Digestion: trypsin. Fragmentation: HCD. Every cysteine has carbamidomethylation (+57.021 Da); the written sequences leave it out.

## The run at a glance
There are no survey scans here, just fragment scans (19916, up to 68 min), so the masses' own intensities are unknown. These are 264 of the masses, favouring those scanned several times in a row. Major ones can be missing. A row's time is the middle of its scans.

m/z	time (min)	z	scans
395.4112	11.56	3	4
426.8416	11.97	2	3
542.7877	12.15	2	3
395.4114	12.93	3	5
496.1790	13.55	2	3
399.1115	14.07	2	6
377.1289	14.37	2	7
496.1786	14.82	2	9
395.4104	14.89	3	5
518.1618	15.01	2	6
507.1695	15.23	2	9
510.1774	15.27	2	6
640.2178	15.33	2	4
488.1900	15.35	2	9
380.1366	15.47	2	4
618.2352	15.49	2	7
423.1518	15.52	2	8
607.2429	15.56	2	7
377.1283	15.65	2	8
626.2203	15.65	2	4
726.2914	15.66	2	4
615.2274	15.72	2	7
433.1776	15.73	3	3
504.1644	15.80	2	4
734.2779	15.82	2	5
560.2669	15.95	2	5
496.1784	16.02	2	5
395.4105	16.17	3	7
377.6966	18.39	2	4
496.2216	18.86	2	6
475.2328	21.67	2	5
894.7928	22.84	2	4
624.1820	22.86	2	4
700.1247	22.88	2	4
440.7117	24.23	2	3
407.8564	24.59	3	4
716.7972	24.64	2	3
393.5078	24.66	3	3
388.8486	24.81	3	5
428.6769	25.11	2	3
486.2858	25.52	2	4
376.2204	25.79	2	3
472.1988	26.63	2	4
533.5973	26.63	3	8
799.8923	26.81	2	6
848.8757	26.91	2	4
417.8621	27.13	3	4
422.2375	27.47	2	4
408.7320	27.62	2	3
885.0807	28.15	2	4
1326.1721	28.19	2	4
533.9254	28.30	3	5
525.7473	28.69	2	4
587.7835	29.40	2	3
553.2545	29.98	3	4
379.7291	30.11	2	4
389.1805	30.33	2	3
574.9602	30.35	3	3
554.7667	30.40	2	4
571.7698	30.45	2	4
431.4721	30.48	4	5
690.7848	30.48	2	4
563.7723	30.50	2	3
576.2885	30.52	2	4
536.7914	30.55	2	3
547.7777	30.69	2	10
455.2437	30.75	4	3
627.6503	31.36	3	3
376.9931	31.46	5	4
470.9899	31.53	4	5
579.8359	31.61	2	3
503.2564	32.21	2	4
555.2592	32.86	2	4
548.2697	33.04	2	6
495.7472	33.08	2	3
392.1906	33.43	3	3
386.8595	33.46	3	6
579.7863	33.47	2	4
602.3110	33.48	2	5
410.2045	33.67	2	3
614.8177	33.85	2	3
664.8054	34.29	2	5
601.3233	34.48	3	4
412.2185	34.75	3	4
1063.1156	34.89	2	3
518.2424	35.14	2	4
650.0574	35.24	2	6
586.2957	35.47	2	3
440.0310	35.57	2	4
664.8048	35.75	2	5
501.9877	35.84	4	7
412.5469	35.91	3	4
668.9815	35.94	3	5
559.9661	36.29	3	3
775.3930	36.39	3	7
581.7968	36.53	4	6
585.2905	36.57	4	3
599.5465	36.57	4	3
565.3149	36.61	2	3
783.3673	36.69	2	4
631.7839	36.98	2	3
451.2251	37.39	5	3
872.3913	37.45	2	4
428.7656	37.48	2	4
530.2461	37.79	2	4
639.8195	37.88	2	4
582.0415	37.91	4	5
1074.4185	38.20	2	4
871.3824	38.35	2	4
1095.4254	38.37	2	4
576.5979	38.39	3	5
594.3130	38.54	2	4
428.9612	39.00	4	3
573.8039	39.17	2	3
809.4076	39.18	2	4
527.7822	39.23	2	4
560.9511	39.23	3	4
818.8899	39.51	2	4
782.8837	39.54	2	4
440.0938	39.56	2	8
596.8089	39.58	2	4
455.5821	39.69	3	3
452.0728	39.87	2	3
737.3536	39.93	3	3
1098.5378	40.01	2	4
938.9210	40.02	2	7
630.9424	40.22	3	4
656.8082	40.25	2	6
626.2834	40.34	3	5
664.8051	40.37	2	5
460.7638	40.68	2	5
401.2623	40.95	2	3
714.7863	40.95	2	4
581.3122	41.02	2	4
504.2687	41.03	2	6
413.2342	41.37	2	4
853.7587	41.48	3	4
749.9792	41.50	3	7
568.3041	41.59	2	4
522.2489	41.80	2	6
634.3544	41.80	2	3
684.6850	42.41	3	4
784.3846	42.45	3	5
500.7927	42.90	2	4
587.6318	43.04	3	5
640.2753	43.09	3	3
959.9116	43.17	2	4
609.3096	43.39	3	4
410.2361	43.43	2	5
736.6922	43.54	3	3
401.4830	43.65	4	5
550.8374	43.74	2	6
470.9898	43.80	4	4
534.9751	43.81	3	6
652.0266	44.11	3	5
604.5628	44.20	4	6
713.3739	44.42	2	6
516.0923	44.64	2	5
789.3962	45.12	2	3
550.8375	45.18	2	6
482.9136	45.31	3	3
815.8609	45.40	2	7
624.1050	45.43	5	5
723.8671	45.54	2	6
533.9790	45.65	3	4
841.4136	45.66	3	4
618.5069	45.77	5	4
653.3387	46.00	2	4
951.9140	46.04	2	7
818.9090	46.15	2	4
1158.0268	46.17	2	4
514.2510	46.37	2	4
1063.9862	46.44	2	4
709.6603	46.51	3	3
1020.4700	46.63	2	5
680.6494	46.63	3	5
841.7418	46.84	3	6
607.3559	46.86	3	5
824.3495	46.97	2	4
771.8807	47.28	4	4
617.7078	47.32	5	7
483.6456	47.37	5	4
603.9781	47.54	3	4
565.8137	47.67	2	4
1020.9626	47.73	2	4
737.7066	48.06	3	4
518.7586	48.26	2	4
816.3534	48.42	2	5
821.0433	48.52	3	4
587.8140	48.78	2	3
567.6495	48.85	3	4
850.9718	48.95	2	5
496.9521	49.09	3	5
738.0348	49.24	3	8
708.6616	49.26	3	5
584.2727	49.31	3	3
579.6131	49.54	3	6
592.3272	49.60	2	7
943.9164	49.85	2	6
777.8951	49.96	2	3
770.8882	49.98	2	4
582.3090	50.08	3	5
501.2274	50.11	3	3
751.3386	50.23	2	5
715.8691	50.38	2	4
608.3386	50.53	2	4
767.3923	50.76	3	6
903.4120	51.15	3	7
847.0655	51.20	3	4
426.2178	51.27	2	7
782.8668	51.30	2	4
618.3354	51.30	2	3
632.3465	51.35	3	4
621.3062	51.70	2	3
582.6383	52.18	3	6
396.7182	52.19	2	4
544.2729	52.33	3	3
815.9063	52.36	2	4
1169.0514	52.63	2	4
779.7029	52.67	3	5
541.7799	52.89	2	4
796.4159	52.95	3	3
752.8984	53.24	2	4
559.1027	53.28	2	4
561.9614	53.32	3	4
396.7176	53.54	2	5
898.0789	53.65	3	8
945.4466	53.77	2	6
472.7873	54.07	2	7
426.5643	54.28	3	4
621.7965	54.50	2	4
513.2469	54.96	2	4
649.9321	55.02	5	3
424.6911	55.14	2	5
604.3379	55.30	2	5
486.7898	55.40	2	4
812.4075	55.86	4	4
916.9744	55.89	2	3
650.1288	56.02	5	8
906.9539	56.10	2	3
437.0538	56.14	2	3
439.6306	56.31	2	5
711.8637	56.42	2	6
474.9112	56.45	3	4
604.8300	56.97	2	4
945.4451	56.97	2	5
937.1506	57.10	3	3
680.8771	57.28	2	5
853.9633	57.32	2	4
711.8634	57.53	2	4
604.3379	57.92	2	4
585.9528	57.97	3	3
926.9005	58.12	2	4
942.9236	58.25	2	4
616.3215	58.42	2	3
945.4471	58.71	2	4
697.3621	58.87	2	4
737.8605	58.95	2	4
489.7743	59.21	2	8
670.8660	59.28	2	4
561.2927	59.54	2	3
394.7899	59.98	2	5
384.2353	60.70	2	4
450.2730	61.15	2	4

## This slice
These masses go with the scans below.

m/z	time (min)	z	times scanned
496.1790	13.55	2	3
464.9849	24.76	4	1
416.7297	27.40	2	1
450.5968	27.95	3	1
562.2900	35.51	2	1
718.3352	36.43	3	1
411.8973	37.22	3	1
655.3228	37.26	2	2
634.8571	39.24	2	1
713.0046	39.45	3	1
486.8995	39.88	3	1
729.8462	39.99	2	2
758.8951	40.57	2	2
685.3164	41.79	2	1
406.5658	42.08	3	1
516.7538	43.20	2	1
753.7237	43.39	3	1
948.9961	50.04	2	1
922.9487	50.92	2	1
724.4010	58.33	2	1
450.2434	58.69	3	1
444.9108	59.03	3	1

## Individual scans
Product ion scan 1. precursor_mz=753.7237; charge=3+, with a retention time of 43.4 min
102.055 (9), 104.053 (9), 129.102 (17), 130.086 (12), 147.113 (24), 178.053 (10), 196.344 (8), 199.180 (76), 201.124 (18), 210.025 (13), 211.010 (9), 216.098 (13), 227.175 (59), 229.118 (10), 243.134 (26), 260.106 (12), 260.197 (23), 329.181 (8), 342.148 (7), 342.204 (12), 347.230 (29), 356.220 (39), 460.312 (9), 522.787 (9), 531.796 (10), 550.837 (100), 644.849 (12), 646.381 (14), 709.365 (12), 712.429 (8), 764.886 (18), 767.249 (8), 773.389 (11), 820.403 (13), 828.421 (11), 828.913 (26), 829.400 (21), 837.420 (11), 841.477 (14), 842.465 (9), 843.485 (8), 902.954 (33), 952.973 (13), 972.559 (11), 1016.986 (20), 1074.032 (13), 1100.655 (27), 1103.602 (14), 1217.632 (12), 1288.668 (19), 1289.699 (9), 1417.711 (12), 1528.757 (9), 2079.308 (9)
ID: ILEVMQQEANNTNKGEISLK
Conf.: 0.99
Peak annotations:
E immonium 102.055
M immonium 104.053
y1-H2O 129.102
y1-NH3 130.086
y1 147.113
a2 199.180
internal-IS 201.124
internal-NT 216.098
b2 227.175
internal-EV 229.118
internal-LE 243.134
internal-MQ 260.106
y2 260.197
internal-LEV 342.204
y3 347.230
b3 356.220
y4 460.312
y12^2+ 644.849
y6 646.381
y13^2+ 709.365
y14-NH3^2+ 764.886
y14^2+ 773.389
y15-H2O^2+ 828.421
y15-NH3^2+ 828.913
y15^2+ 837.420
y16^2+ 902.954
y18^2+ 1016.986
y10 1103.602
y11 1217.632
y12 1288.668
y13 1417.711
y14-NH3 1528.757

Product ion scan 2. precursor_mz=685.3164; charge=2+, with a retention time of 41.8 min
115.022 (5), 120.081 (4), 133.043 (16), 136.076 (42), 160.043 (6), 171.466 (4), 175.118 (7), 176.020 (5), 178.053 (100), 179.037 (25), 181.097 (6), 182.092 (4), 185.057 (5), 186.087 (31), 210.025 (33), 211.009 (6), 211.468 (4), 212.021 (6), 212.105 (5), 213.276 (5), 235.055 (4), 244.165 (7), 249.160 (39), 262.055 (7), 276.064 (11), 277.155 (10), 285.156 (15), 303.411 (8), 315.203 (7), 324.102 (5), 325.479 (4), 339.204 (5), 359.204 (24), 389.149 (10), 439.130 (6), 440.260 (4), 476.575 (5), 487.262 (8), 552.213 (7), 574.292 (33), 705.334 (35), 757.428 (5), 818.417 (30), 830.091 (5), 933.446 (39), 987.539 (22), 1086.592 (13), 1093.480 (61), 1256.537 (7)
ID: LYCDLMSQPSR
Conf.: 0.99
Peak annotations:
C(cam) immonium 133.043
Y immonium 136.076
y1 175.118
a2 249.160
internal-CD 276.064
b2 277.155
internal-YC 324.102
y3 359.204
internal-CDL 389.149
internal-YCD 439.130
y4 487.262
b4 552.213
y5 574.292
y6 705.334
y7 818.417
y8 933.446
y9 1093.480
y10 1256.537

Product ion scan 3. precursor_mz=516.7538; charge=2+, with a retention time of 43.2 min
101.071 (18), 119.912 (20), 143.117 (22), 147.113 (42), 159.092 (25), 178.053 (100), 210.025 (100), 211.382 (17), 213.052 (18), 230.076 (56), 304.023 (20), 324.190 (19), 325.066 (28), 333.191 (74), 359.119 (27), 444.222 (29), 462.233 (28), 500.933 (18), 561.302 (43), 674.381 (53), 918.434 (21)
ID: NDELVEWK
Conf.: 0.99
Peak annotations:
y1 147.113
W immonium 159.092
b2-NH3 213.052
b2 230.076
y2 333.191
b3 359.119
y3-H2O 444.222
y3 462.233
y4 561.302
y5 674.381

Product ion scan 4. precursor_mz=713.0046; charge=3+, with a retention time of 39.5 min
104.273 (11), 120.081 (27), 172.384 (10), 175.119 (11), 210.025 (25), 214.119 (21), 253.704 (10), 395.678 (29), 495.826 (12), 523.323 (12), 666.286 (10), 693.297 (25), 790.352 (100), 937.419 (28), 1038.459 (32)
ID: VNTDGAKDQGITFPSGDMQR
Conf.: 0.90
Peak annotations:
F immonium 120.081
y1 175.119
b2 214.119
y7^2+ 395.678
y6 693.297
y7 790.352
y8 937.419
y9 1038.459

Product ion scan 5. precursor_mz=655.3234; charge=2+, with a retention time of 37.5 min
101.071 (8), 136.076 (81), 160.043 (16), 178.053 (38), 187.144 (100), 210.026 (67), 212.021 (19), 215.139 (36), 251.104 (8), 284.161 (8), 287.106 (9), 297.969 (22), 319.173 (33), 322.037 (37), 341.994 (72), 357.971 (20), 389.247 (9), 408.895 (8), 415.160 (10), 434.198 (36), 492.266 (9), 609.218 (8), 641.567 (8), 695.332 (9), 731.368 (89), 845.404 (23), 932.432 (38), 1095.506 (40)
ID: TLYSNPSIN(deam)GSR
Conf.: 0.99
Peak annotations:
Y immonium 136.076
a2 187.144
b2 215.139
internal-YS 251.104
y3 319.173
y4 434.198
y7 731.368
y8 845.404
y10 1095.506

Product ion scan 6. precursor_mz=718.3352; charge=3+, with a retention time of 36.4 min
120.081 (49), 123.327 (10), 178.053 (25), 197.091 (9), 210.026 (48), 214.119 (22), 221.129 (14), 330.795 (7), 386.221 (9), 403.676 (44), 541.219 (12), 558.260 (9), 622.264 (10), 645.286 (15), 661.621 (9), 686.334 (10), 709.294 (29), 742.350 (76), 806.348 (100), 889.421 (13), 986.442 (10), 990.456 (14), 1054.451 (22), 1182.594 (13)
Compared with scan 4, this peptide measures about 15.99 Da heavier. The peaks in common include that scan's b2. Shifted by that mass, divided by the ion's charge: scan 4's y6 to 709.294, y7 to 806.348, y7^2+ to 403.676, y9 to 1054.451.
ID: VNTDGAKDQGITFPSGDM(ox)QR
Conf.: 0.90
Peak annotations:
F immonium 120.081
b2-NH3 197.091
b2 214.119
y7^2+ 403.676
b6-NH3 541.219
b6 558.260
y5 622.264
b7 686.334
y6 709.294
y7-CH4SO 742.350
y7 806.348
y8-CH4SO 889.421
b10 986.442
y9 1054.451
b12-H2O 1182.594

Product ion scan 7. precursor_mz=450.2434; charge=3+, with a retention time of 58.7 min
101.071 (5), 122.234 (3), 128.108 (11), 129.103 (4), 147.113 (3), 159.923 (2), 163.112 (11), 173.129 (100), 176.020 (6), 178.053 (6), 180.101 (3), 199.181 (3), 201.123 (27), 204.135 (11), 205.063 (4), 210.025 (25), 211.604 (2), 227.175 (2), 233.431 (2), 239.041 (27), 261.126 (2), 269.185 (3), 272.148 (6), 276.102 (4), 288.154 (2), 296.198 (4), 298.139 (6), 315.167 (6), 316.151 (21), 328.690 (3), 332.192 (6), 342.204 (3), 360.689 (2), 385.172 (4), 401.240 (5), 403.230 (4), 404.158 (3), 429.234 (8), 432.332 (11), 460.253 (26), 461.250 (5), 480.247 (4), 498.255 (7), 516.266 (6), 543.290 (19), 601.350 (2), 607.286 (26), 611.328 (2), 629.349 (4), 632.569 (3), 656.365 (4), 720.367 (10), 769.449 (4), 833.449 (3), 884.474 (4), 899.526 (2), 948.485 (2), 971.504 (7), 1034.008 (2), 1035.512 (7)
ID: SIISDLLM(ox)GAQGK
Conf.: 0.99
Peak annotations:
Q immonium 101.071
y1-H2O 129.103
y1 147.113
a2 173.129
internal-II-CO 199.181
b2 201.123
y2 204.135
internal-M(ox)G 205.063
internal-II 227.175
internal-LM(ox) 261.126
internal-M(ox)GA 276.102
b3-H2O 296.198
internal-ISD-H2O 298.139
y3-NH3 315.167
internal-ISD 316.151
y7-CH4SO^2+ 328.690
y3 332.192
internal-DLL 342.204
y7^2+ 360.689
b4 401.240
y4 403.230
internal-M(ox)GAQ 404.158
internal-IISD 429.234
y5 460.253
b5-H2O 498.255
b5 516.266
y6-CH4SO 543.290
y6 607.286
b6 629.349
y7 720.367
y8 833.449
y9 948.485
y10 1035.512

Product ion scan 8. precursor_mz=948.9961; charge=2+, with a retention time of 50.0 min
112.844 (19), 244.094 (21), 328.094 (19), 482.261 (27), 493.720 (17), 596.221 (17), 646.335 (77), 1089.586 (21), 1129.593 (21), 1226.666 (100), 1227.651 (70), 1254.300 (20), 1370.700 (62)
ID: AIENVGSPEGVVVPGVMSR
Conf.: 0.60
Peak annotations:
internal-EN 244.094
internal-PEGVV 482.261
y6 646.335
y11 1129.593
y12 1226.666
y14 1370.700

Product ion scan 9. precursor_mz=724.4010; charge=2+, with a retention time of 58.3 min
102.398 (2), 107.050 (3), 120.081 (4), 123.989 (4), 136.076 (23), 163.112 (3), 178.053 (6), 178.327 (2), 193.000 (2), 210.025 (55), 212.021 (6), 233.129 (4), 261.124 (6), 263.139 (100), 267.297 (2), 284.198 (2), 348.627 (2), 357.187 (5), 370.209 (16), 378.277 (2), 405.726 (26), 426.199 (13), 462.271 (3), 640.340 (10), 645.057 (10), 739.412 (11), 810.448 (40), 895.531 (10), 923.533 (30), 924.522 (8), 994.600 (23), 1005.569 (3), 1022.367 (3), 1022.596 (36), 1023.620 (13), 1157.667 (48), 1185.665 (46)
ID: RAEPSVVAIVYPF
Conf.: 0.99
Peak annotations:
F immonium 120.081
Y immonium 136.076
internal-YP-CO 233.129
internal-YP 261.124
y2 263.139
internal-VAI 284.198
b3 357.187
b7^2+ 370.209
b8^2+ 405.726
y3 426.199
b9^2+ 462.271
b6 640.340
b7 739.412
b8 810.448
a9 895.531
b9 923.533
a10 994.600
b10-NH3 1005.569
b10 1022.596
a11 1157.667
b11 1185.665

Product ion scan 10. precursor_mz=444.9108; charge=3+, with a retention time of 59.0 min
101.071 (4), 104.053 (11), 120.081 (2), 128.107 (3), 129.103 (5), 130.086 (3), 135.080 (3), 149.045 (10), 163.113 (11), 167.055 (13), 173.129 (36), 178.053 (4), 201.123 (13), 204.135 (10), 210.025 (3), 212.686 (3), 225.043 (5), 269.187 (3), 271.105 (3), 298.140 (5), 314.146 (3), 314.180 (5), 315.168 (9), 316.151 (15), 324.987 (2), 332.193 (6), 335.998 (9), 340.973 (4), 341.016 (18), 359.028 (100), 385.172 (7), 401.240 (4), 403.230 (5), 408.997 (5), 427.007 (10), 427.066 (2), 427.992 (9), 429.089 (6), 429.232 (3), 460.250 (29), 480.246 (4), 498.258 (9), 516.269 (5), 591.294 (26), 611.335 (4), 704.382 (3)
Compared with scan 7, the neutral mass is about 16.00 Da lighter. The peaks in common include that scan's b2, b4, b5, y2, y3, y4 and y5. Shifted by that mass: that scan's y6 to 591.294, y7 to 704.382.
ID: SIISDLLMGAQGK
Conf.: 0.99
Peak annotations:
Q immonium 101.071
M immonium 104.053
y1-H2O 129.103
y1-NH3 130.086
a2 173.129
b2 201.123
y2 204.135
internal-ISD-H2O 298.140
internal-GAQG 314.146
y3-H2O 314.180
y3-NH3 315.168
internal-ISD 316.151
y3 332.193
b4 401.240
y4 403.230
internal-IISD 429.232
y5 460.250
b5-H2O 498.258
b5 516.269
y6 591.294
b6-H2O 611.335
y7 704.382

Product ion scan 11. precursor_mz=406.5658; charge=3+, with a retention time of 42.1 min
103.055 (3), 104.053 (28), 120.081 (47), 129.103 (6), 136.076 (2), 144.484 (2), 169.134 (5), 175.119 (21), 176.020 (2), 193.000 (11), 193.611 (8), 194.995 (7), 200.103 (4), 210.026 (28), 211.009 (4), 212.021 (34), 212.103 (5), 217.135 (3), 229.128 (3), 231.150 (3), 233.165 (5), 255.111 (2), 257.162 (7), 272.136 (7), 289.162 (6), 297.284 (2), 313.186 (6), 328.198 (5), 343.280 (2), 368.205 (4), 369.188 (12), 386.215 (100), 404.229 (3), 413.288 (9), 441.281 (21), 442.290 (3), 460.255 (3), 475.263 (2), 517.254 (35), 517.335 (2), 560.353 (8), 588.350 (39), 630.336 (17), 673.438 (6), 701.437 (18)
ID: KGAALFLMPNR
Conf.: 0.99
Peak annotations:
M immonium 104.053
b3-H2O^2+ 120.081
y1 175.119
y3^2+ 193.611
internal-GAA 200.103
internal-PN 212.103
b3 257.162
y2-NH3 272.136
y2 289.162
internal-GAAL 313.186
b4 328.198
y3-H2O 368.205
y3-NH3 369.188
y3 386.215
a5 413.288
b5 441.281
y4 517.254
a6 560.353
b6 588.350
y5 630.336
a7 673.438
b7 701.437

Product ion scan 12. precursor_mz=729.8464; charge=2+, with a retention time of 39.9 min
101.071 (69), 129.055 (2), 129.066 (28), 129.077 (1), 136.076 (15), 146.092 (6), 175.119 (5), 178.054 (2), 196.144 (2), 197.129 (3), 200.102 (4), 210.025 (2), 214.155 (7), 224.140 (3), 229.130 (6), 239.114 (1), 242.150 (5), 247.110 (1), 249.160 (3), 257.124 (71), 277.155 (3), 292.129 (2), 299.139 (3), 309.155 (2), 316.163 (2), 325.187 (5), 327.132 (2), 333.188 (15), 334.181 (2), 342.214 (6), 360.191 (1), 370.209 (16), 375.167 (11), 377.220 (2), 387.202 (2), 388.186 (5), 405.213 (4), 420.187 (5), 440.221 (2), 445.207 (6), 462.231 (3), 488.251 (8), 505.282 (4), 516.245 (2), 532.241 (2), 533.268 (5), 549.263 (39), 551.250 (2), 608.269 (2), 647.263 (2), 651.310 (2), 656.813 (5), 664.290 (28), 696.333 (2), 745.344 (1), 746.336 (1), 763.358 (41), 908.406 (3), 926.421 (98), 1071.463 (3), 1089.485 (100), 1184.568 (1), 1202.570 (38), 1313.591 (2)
ID: GAQLYYVDSEGTR
Conf.: 0.99
Peak annotations:
a2 101.071
b2 129.066
Y immonium 136.076
y1 175.119
internal-AQ 200.102
internal-QL-CO 214.155
a3 229.130
b3-H2O 239.114
internal-QL 242.150
internal-LY-CO 249.160
b3 257.124
internal-LY 277.155
internal-YY-CO 299.139
y3-NH3 316.163
internal-YY 327.132
y3 333.188
a4 342.214
b4 370.209
internal-QLY 405.213
internal-LYY 440.221
y4-NH3 445.207
y4 462.231
b5-NH3 516.245
y5-NH3 532.241
b5 533.268
y5 549.263
y6-NH3 647.263
y11-H2O^2+ 656.813
y6 664.290
b6 696.333
y7-H2O 745.344
y7-NH3 746.336
y7 763.358
y8-H2O 908.406
y8 926.421
y9 1089.485
y10-H2O 1184.568
y10 1202.570
y11-NH3 1313.591

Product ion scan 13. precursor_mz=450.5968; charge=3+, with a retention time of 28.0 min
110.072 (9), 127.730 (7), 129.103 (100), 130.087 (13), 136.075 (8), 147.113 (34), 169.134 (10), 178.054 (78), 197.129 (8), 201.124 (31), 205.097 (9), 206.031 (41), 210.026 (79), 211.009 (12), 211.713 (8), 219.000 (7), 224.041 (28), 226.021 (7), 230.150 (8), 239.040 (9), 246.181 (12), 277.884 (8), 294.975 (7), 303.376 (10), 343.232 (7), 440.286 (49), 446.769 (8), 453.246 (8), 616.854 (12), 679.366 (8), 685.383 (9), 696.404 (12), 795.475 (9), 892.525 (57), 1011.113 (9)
ID: VETKPVQQPPVK
Conf.: 0.98
Peak annotations:
y1-H2O 129.103
y1-NH3 130.087
y1 147.113
a2 201.124
y2 246.181
y3 343.232
y4 440.286
y8^2+ 446.769
internal-PVQQ 453.246
y11-H2O^2+ 616.854
y6 696.404
y7 795.475
y8 892.525

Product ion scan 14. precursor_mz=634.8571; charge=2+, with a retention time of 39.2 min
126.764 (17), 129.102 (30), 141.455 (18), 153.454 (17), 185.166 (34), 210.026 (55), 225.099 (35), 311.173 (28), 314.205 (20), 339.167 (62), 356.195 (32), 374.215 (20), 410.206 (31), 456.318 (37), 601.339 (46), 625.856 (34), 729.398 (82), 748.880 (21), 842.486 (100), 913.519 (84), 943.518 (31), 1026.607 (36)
ID: QNLALQNIQAR
Conf.: 0.99
Peak annotations:
b2-H2O 225.099
b3-NH3 339.167
b3 356.195
y3 374.215
b4-NH3 410.206
y5 601.339
precursor-H2O^2+ 625.856
y6 729.398
y7 842.486
y8 913.519
y9 1026.607

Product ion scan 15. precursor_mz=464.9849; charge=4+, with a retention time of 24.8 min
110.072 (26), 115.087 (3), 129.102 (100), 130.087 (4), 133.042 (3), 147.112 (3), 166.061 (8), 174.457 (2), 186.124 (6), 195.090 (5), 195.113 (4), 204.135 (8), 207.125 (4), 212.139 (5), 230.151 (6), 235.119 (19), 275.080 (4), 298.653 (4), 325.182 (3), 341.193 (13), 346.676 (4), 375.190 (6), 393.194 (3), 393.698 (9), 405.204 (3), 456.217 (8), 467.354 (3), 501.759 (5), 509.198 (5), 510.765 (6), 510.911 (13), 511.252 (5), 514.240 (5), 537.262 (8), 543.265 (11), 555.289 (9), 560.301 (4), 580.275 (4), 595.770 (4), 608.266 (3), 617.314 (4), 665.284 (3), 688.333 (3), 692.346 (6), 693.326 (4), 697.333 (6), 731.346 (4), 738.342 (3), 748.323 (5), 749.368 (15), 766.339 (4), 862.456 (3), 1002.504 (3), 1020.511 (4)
ID: TKPHCNVGTIGHVDHGK
Conf.: 0.99
Peak annotations:
H immonium 110.072
y1-H2O 129.102
y1-NH3 130.087
C(cam) immonium 133.042
y1 147.112
y2-H2O 186.124
internal-GH 195.090
y2 204.135
internal-PH-CO 207.125
b2-H2O 212.139
b2 230.151
internal-PH 235.119
internal-CN 275.080
y3 341.193
y6^2+ 346.676
y7^2+ 375.190
y4 456.217
y10-H2O^2+ 501.759
y10^2+ 510.765
y14^3+ 510.911
y15^3+ 543.265
y5 555.289
y11^2+ 560.301
y12^2+ 617.314
internal-PHCNVG 665.284
y13-H2O^2+ 688.333
y6 692.346
y13^2+ 697.333
y7-H2O 731.346
b6 738.342
y7 749.368
y8 862.456
y10-H2O 1002.504
y10 1020.511

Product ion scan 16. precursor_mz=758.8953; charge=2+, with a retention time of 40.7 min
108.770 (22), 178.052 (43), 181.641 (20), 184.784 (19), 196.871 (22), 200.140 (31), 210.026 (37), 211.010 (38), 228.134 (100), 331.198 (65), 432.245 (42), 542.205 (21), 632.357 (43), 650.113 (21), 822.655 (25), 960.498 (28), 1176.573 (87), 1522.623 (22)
ID: INLSENDVTVTPSK
Conf.: 0.90
Peak annotations:
a2 200.140
b2 228.134
y3 331.198
y4 432.245
y6 632.357
y9 960.498
y11 1176.573

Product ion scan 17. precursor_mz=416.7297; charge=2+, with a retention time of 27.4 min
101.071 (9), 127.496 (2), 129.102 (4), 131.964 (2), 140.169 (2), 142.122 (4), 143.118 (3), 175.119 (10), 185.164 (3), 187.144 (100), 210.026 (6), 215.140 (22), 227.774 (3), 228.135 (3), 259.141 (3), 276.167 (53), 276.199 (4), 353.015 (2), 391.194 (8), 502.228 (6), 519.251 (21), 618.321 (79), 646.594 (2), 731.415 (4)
ID: TLVQESR
Conf.: 0.95
Peak annotations:
Q immonium 101.071
y1 175.119
a2 187.144
b2 215.140
internal-VQ 228.135
y3 391.194
y4-NH3 502.228
y4 519.251
y5 618.321

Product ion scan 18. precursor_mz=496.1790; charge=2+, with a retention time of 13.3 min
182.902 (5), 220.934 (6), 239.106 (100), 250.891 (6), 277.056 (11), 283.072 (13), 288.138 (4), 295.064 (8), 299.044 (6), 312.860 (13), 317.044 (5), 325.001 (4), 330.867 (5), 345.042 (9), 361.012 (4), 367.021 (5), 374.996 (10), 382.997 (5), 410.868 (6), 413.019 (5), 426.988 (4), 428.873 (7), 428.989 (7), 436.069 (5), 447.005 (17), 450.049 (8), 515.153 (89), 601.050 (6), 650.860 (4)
ID: no reliable match

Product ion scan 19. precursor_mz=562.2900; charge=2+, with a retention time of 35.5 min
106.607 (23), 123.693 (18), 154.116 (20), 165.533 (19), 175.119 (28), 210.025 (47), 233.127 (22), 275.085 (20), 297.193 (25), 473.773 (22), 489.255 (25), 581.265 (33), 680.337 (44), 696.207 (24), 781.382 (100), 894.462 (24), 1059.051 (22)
ID: AGTLTVNYER
Conf.: 0.99
Peak annotations:
y1 175.119
y8-H2O^2+ 489.255
y4 581.265
y5 680.337
y6 781.382
y7 894.462

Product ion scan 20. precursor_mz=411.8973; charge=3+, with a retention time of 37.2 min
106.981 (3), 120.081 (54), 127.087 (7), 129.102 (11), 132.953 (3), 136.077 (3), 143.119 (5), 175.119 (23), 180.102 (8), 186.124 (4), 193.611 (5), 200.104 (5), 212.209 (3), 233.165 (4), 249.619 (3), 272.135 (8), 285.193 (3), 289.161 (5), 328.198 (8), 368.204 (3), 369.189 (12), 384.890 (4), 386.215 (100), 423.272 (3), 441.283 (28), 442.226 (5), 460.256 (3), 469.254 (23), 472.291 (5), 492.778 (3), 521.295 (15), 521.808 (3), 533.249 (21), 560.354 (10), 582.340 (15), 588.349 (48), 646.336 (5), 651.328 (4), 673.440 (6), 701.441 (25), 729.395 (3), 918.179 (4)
Compared with scan 11, the neutral mass is about 15.99 Da heavier. Recurring here: scan 11's b4, b5, b6, b7, y1, y2, y3 and y3^2+. Moved by the same mass: that scan's y4 to 533.249, y5 to 646.336.
ID: KGAALFLM(ox)PNR
Conf.: 0.99
Peak annotations:
b3-H2O^2+ 120.081
y1 175.119
b2 186.124
y3^2+ 193.611
internal-GAA 200.104
y2-NH3 272.135
y2 289.161
b4 328.198
y3-H2O 368.204
y3-NH3 369.189
y3 386.215
b5-H2O 423.272
b5 441.283
y4-CH4SO 469.254
y4 533.249
a6 560.354
y5-CH4SO 582.340
b6 588.349
y5 646.336
a7 673.440
b7 701.441

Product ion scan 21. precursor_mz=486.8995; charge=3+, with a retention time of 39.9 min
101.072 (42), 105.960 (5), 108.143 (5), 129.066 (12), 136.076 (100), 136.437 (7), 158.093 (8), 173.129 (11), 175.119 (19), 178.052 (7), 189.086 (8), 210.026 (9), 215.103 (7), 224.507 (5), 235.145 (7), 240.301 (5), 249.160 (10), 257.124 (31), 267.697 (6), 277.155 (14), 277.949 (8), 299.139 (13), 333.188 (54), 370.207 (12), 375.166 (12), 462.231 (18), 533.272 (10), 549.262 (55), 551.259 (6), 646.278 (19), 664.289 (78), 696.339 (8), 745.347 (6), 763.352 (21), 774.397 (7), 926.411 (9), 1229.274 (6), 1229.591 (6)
The same neutral mass as scan 12, in a different charge state and at about the same time. Recurring here: that scan's b6, y1, y3, y4, y5, y6, y7 and y8.
ID: GAQLYYVDSEGTR
Conf.: 0.99
Peak annotations:
a2 101.072
b2 129.066
Y immonium 136.076
y1-NH3 158.093
y1 175.119
internal-VD 215.103
internal-LY-CO 249.160
b3 257.124
internal-LY 277.155
y3 333.188
b4 370.207
y4 462.231
b5 533.272
y5 549.262
y6-H2O 646.278
y6 664.289
b6 696.339
y7-H2O 745.347
y7 763.352
y8 926.411

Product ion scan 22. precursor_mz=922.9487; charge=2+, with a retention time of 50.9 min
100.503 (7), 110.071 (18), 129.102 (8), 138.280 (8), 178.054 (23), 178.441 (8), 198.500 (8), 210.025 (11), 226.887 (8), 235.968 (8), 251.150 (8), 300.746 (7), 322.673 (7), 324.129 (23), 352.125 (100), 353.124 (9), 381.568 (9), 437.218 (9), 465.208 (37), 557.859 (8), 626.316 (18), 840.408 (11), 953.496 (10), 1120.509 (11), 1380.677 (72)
ID: (ac)-GDHLPACVIDVGTGYTK
Conf.: 0.90
Peak annotations:
H immonium 110.071
y1-H2O 129.102
internal-HL 251.150
a3 324.129
b3 352.125
b4 465.208
y6 626.316
y8 840.408
y9 953.496
b10 1120.509
y13 1380.677

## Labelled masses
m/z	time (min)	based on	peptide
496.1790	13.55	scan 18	not assigned
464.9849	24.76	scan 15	TKPHCNVGTIGHVDHGK
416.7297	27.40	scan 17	TLVQESR
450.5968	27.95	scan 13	VETKPVQQPPVK
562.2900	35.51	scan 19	AGTLTVNYER
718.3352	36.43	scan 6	VNTDGAKDQGITFPSGDM(ox)QR
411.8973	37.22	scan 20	KGAALFLM(ox)PNR
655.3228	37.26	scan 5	TLYSNPSIN(deam)GSR
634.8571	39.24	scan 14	QNLALQNIQAR
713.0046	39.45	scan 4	VNTDGAKDQGITFPSGDMQR
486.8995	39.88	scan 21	GAQLYYVDSEGTR
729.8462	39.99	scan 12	GAQLYYVDSEGTR
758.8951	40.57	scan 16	INLSENDVTVTPSK
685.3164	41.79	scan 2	LYCDLMSQPSR
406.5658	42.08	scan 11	KGAALFLMPNR
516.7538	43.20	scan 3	NDELVEWK
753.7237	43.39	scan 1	ILEVMQQEANNTNKGEISLK
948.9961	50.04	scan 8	AIENVGSPEGVVVPGVMSR (uncertain)
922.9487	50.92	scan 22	(ac)-GDHLPACVIDVGTGYTK
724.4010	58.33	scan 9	RAEPSVVAIVYPF
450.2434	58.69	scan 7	SIISDLLM(ox)GAQGK
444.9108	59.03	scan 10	SIISDLLMGAQGK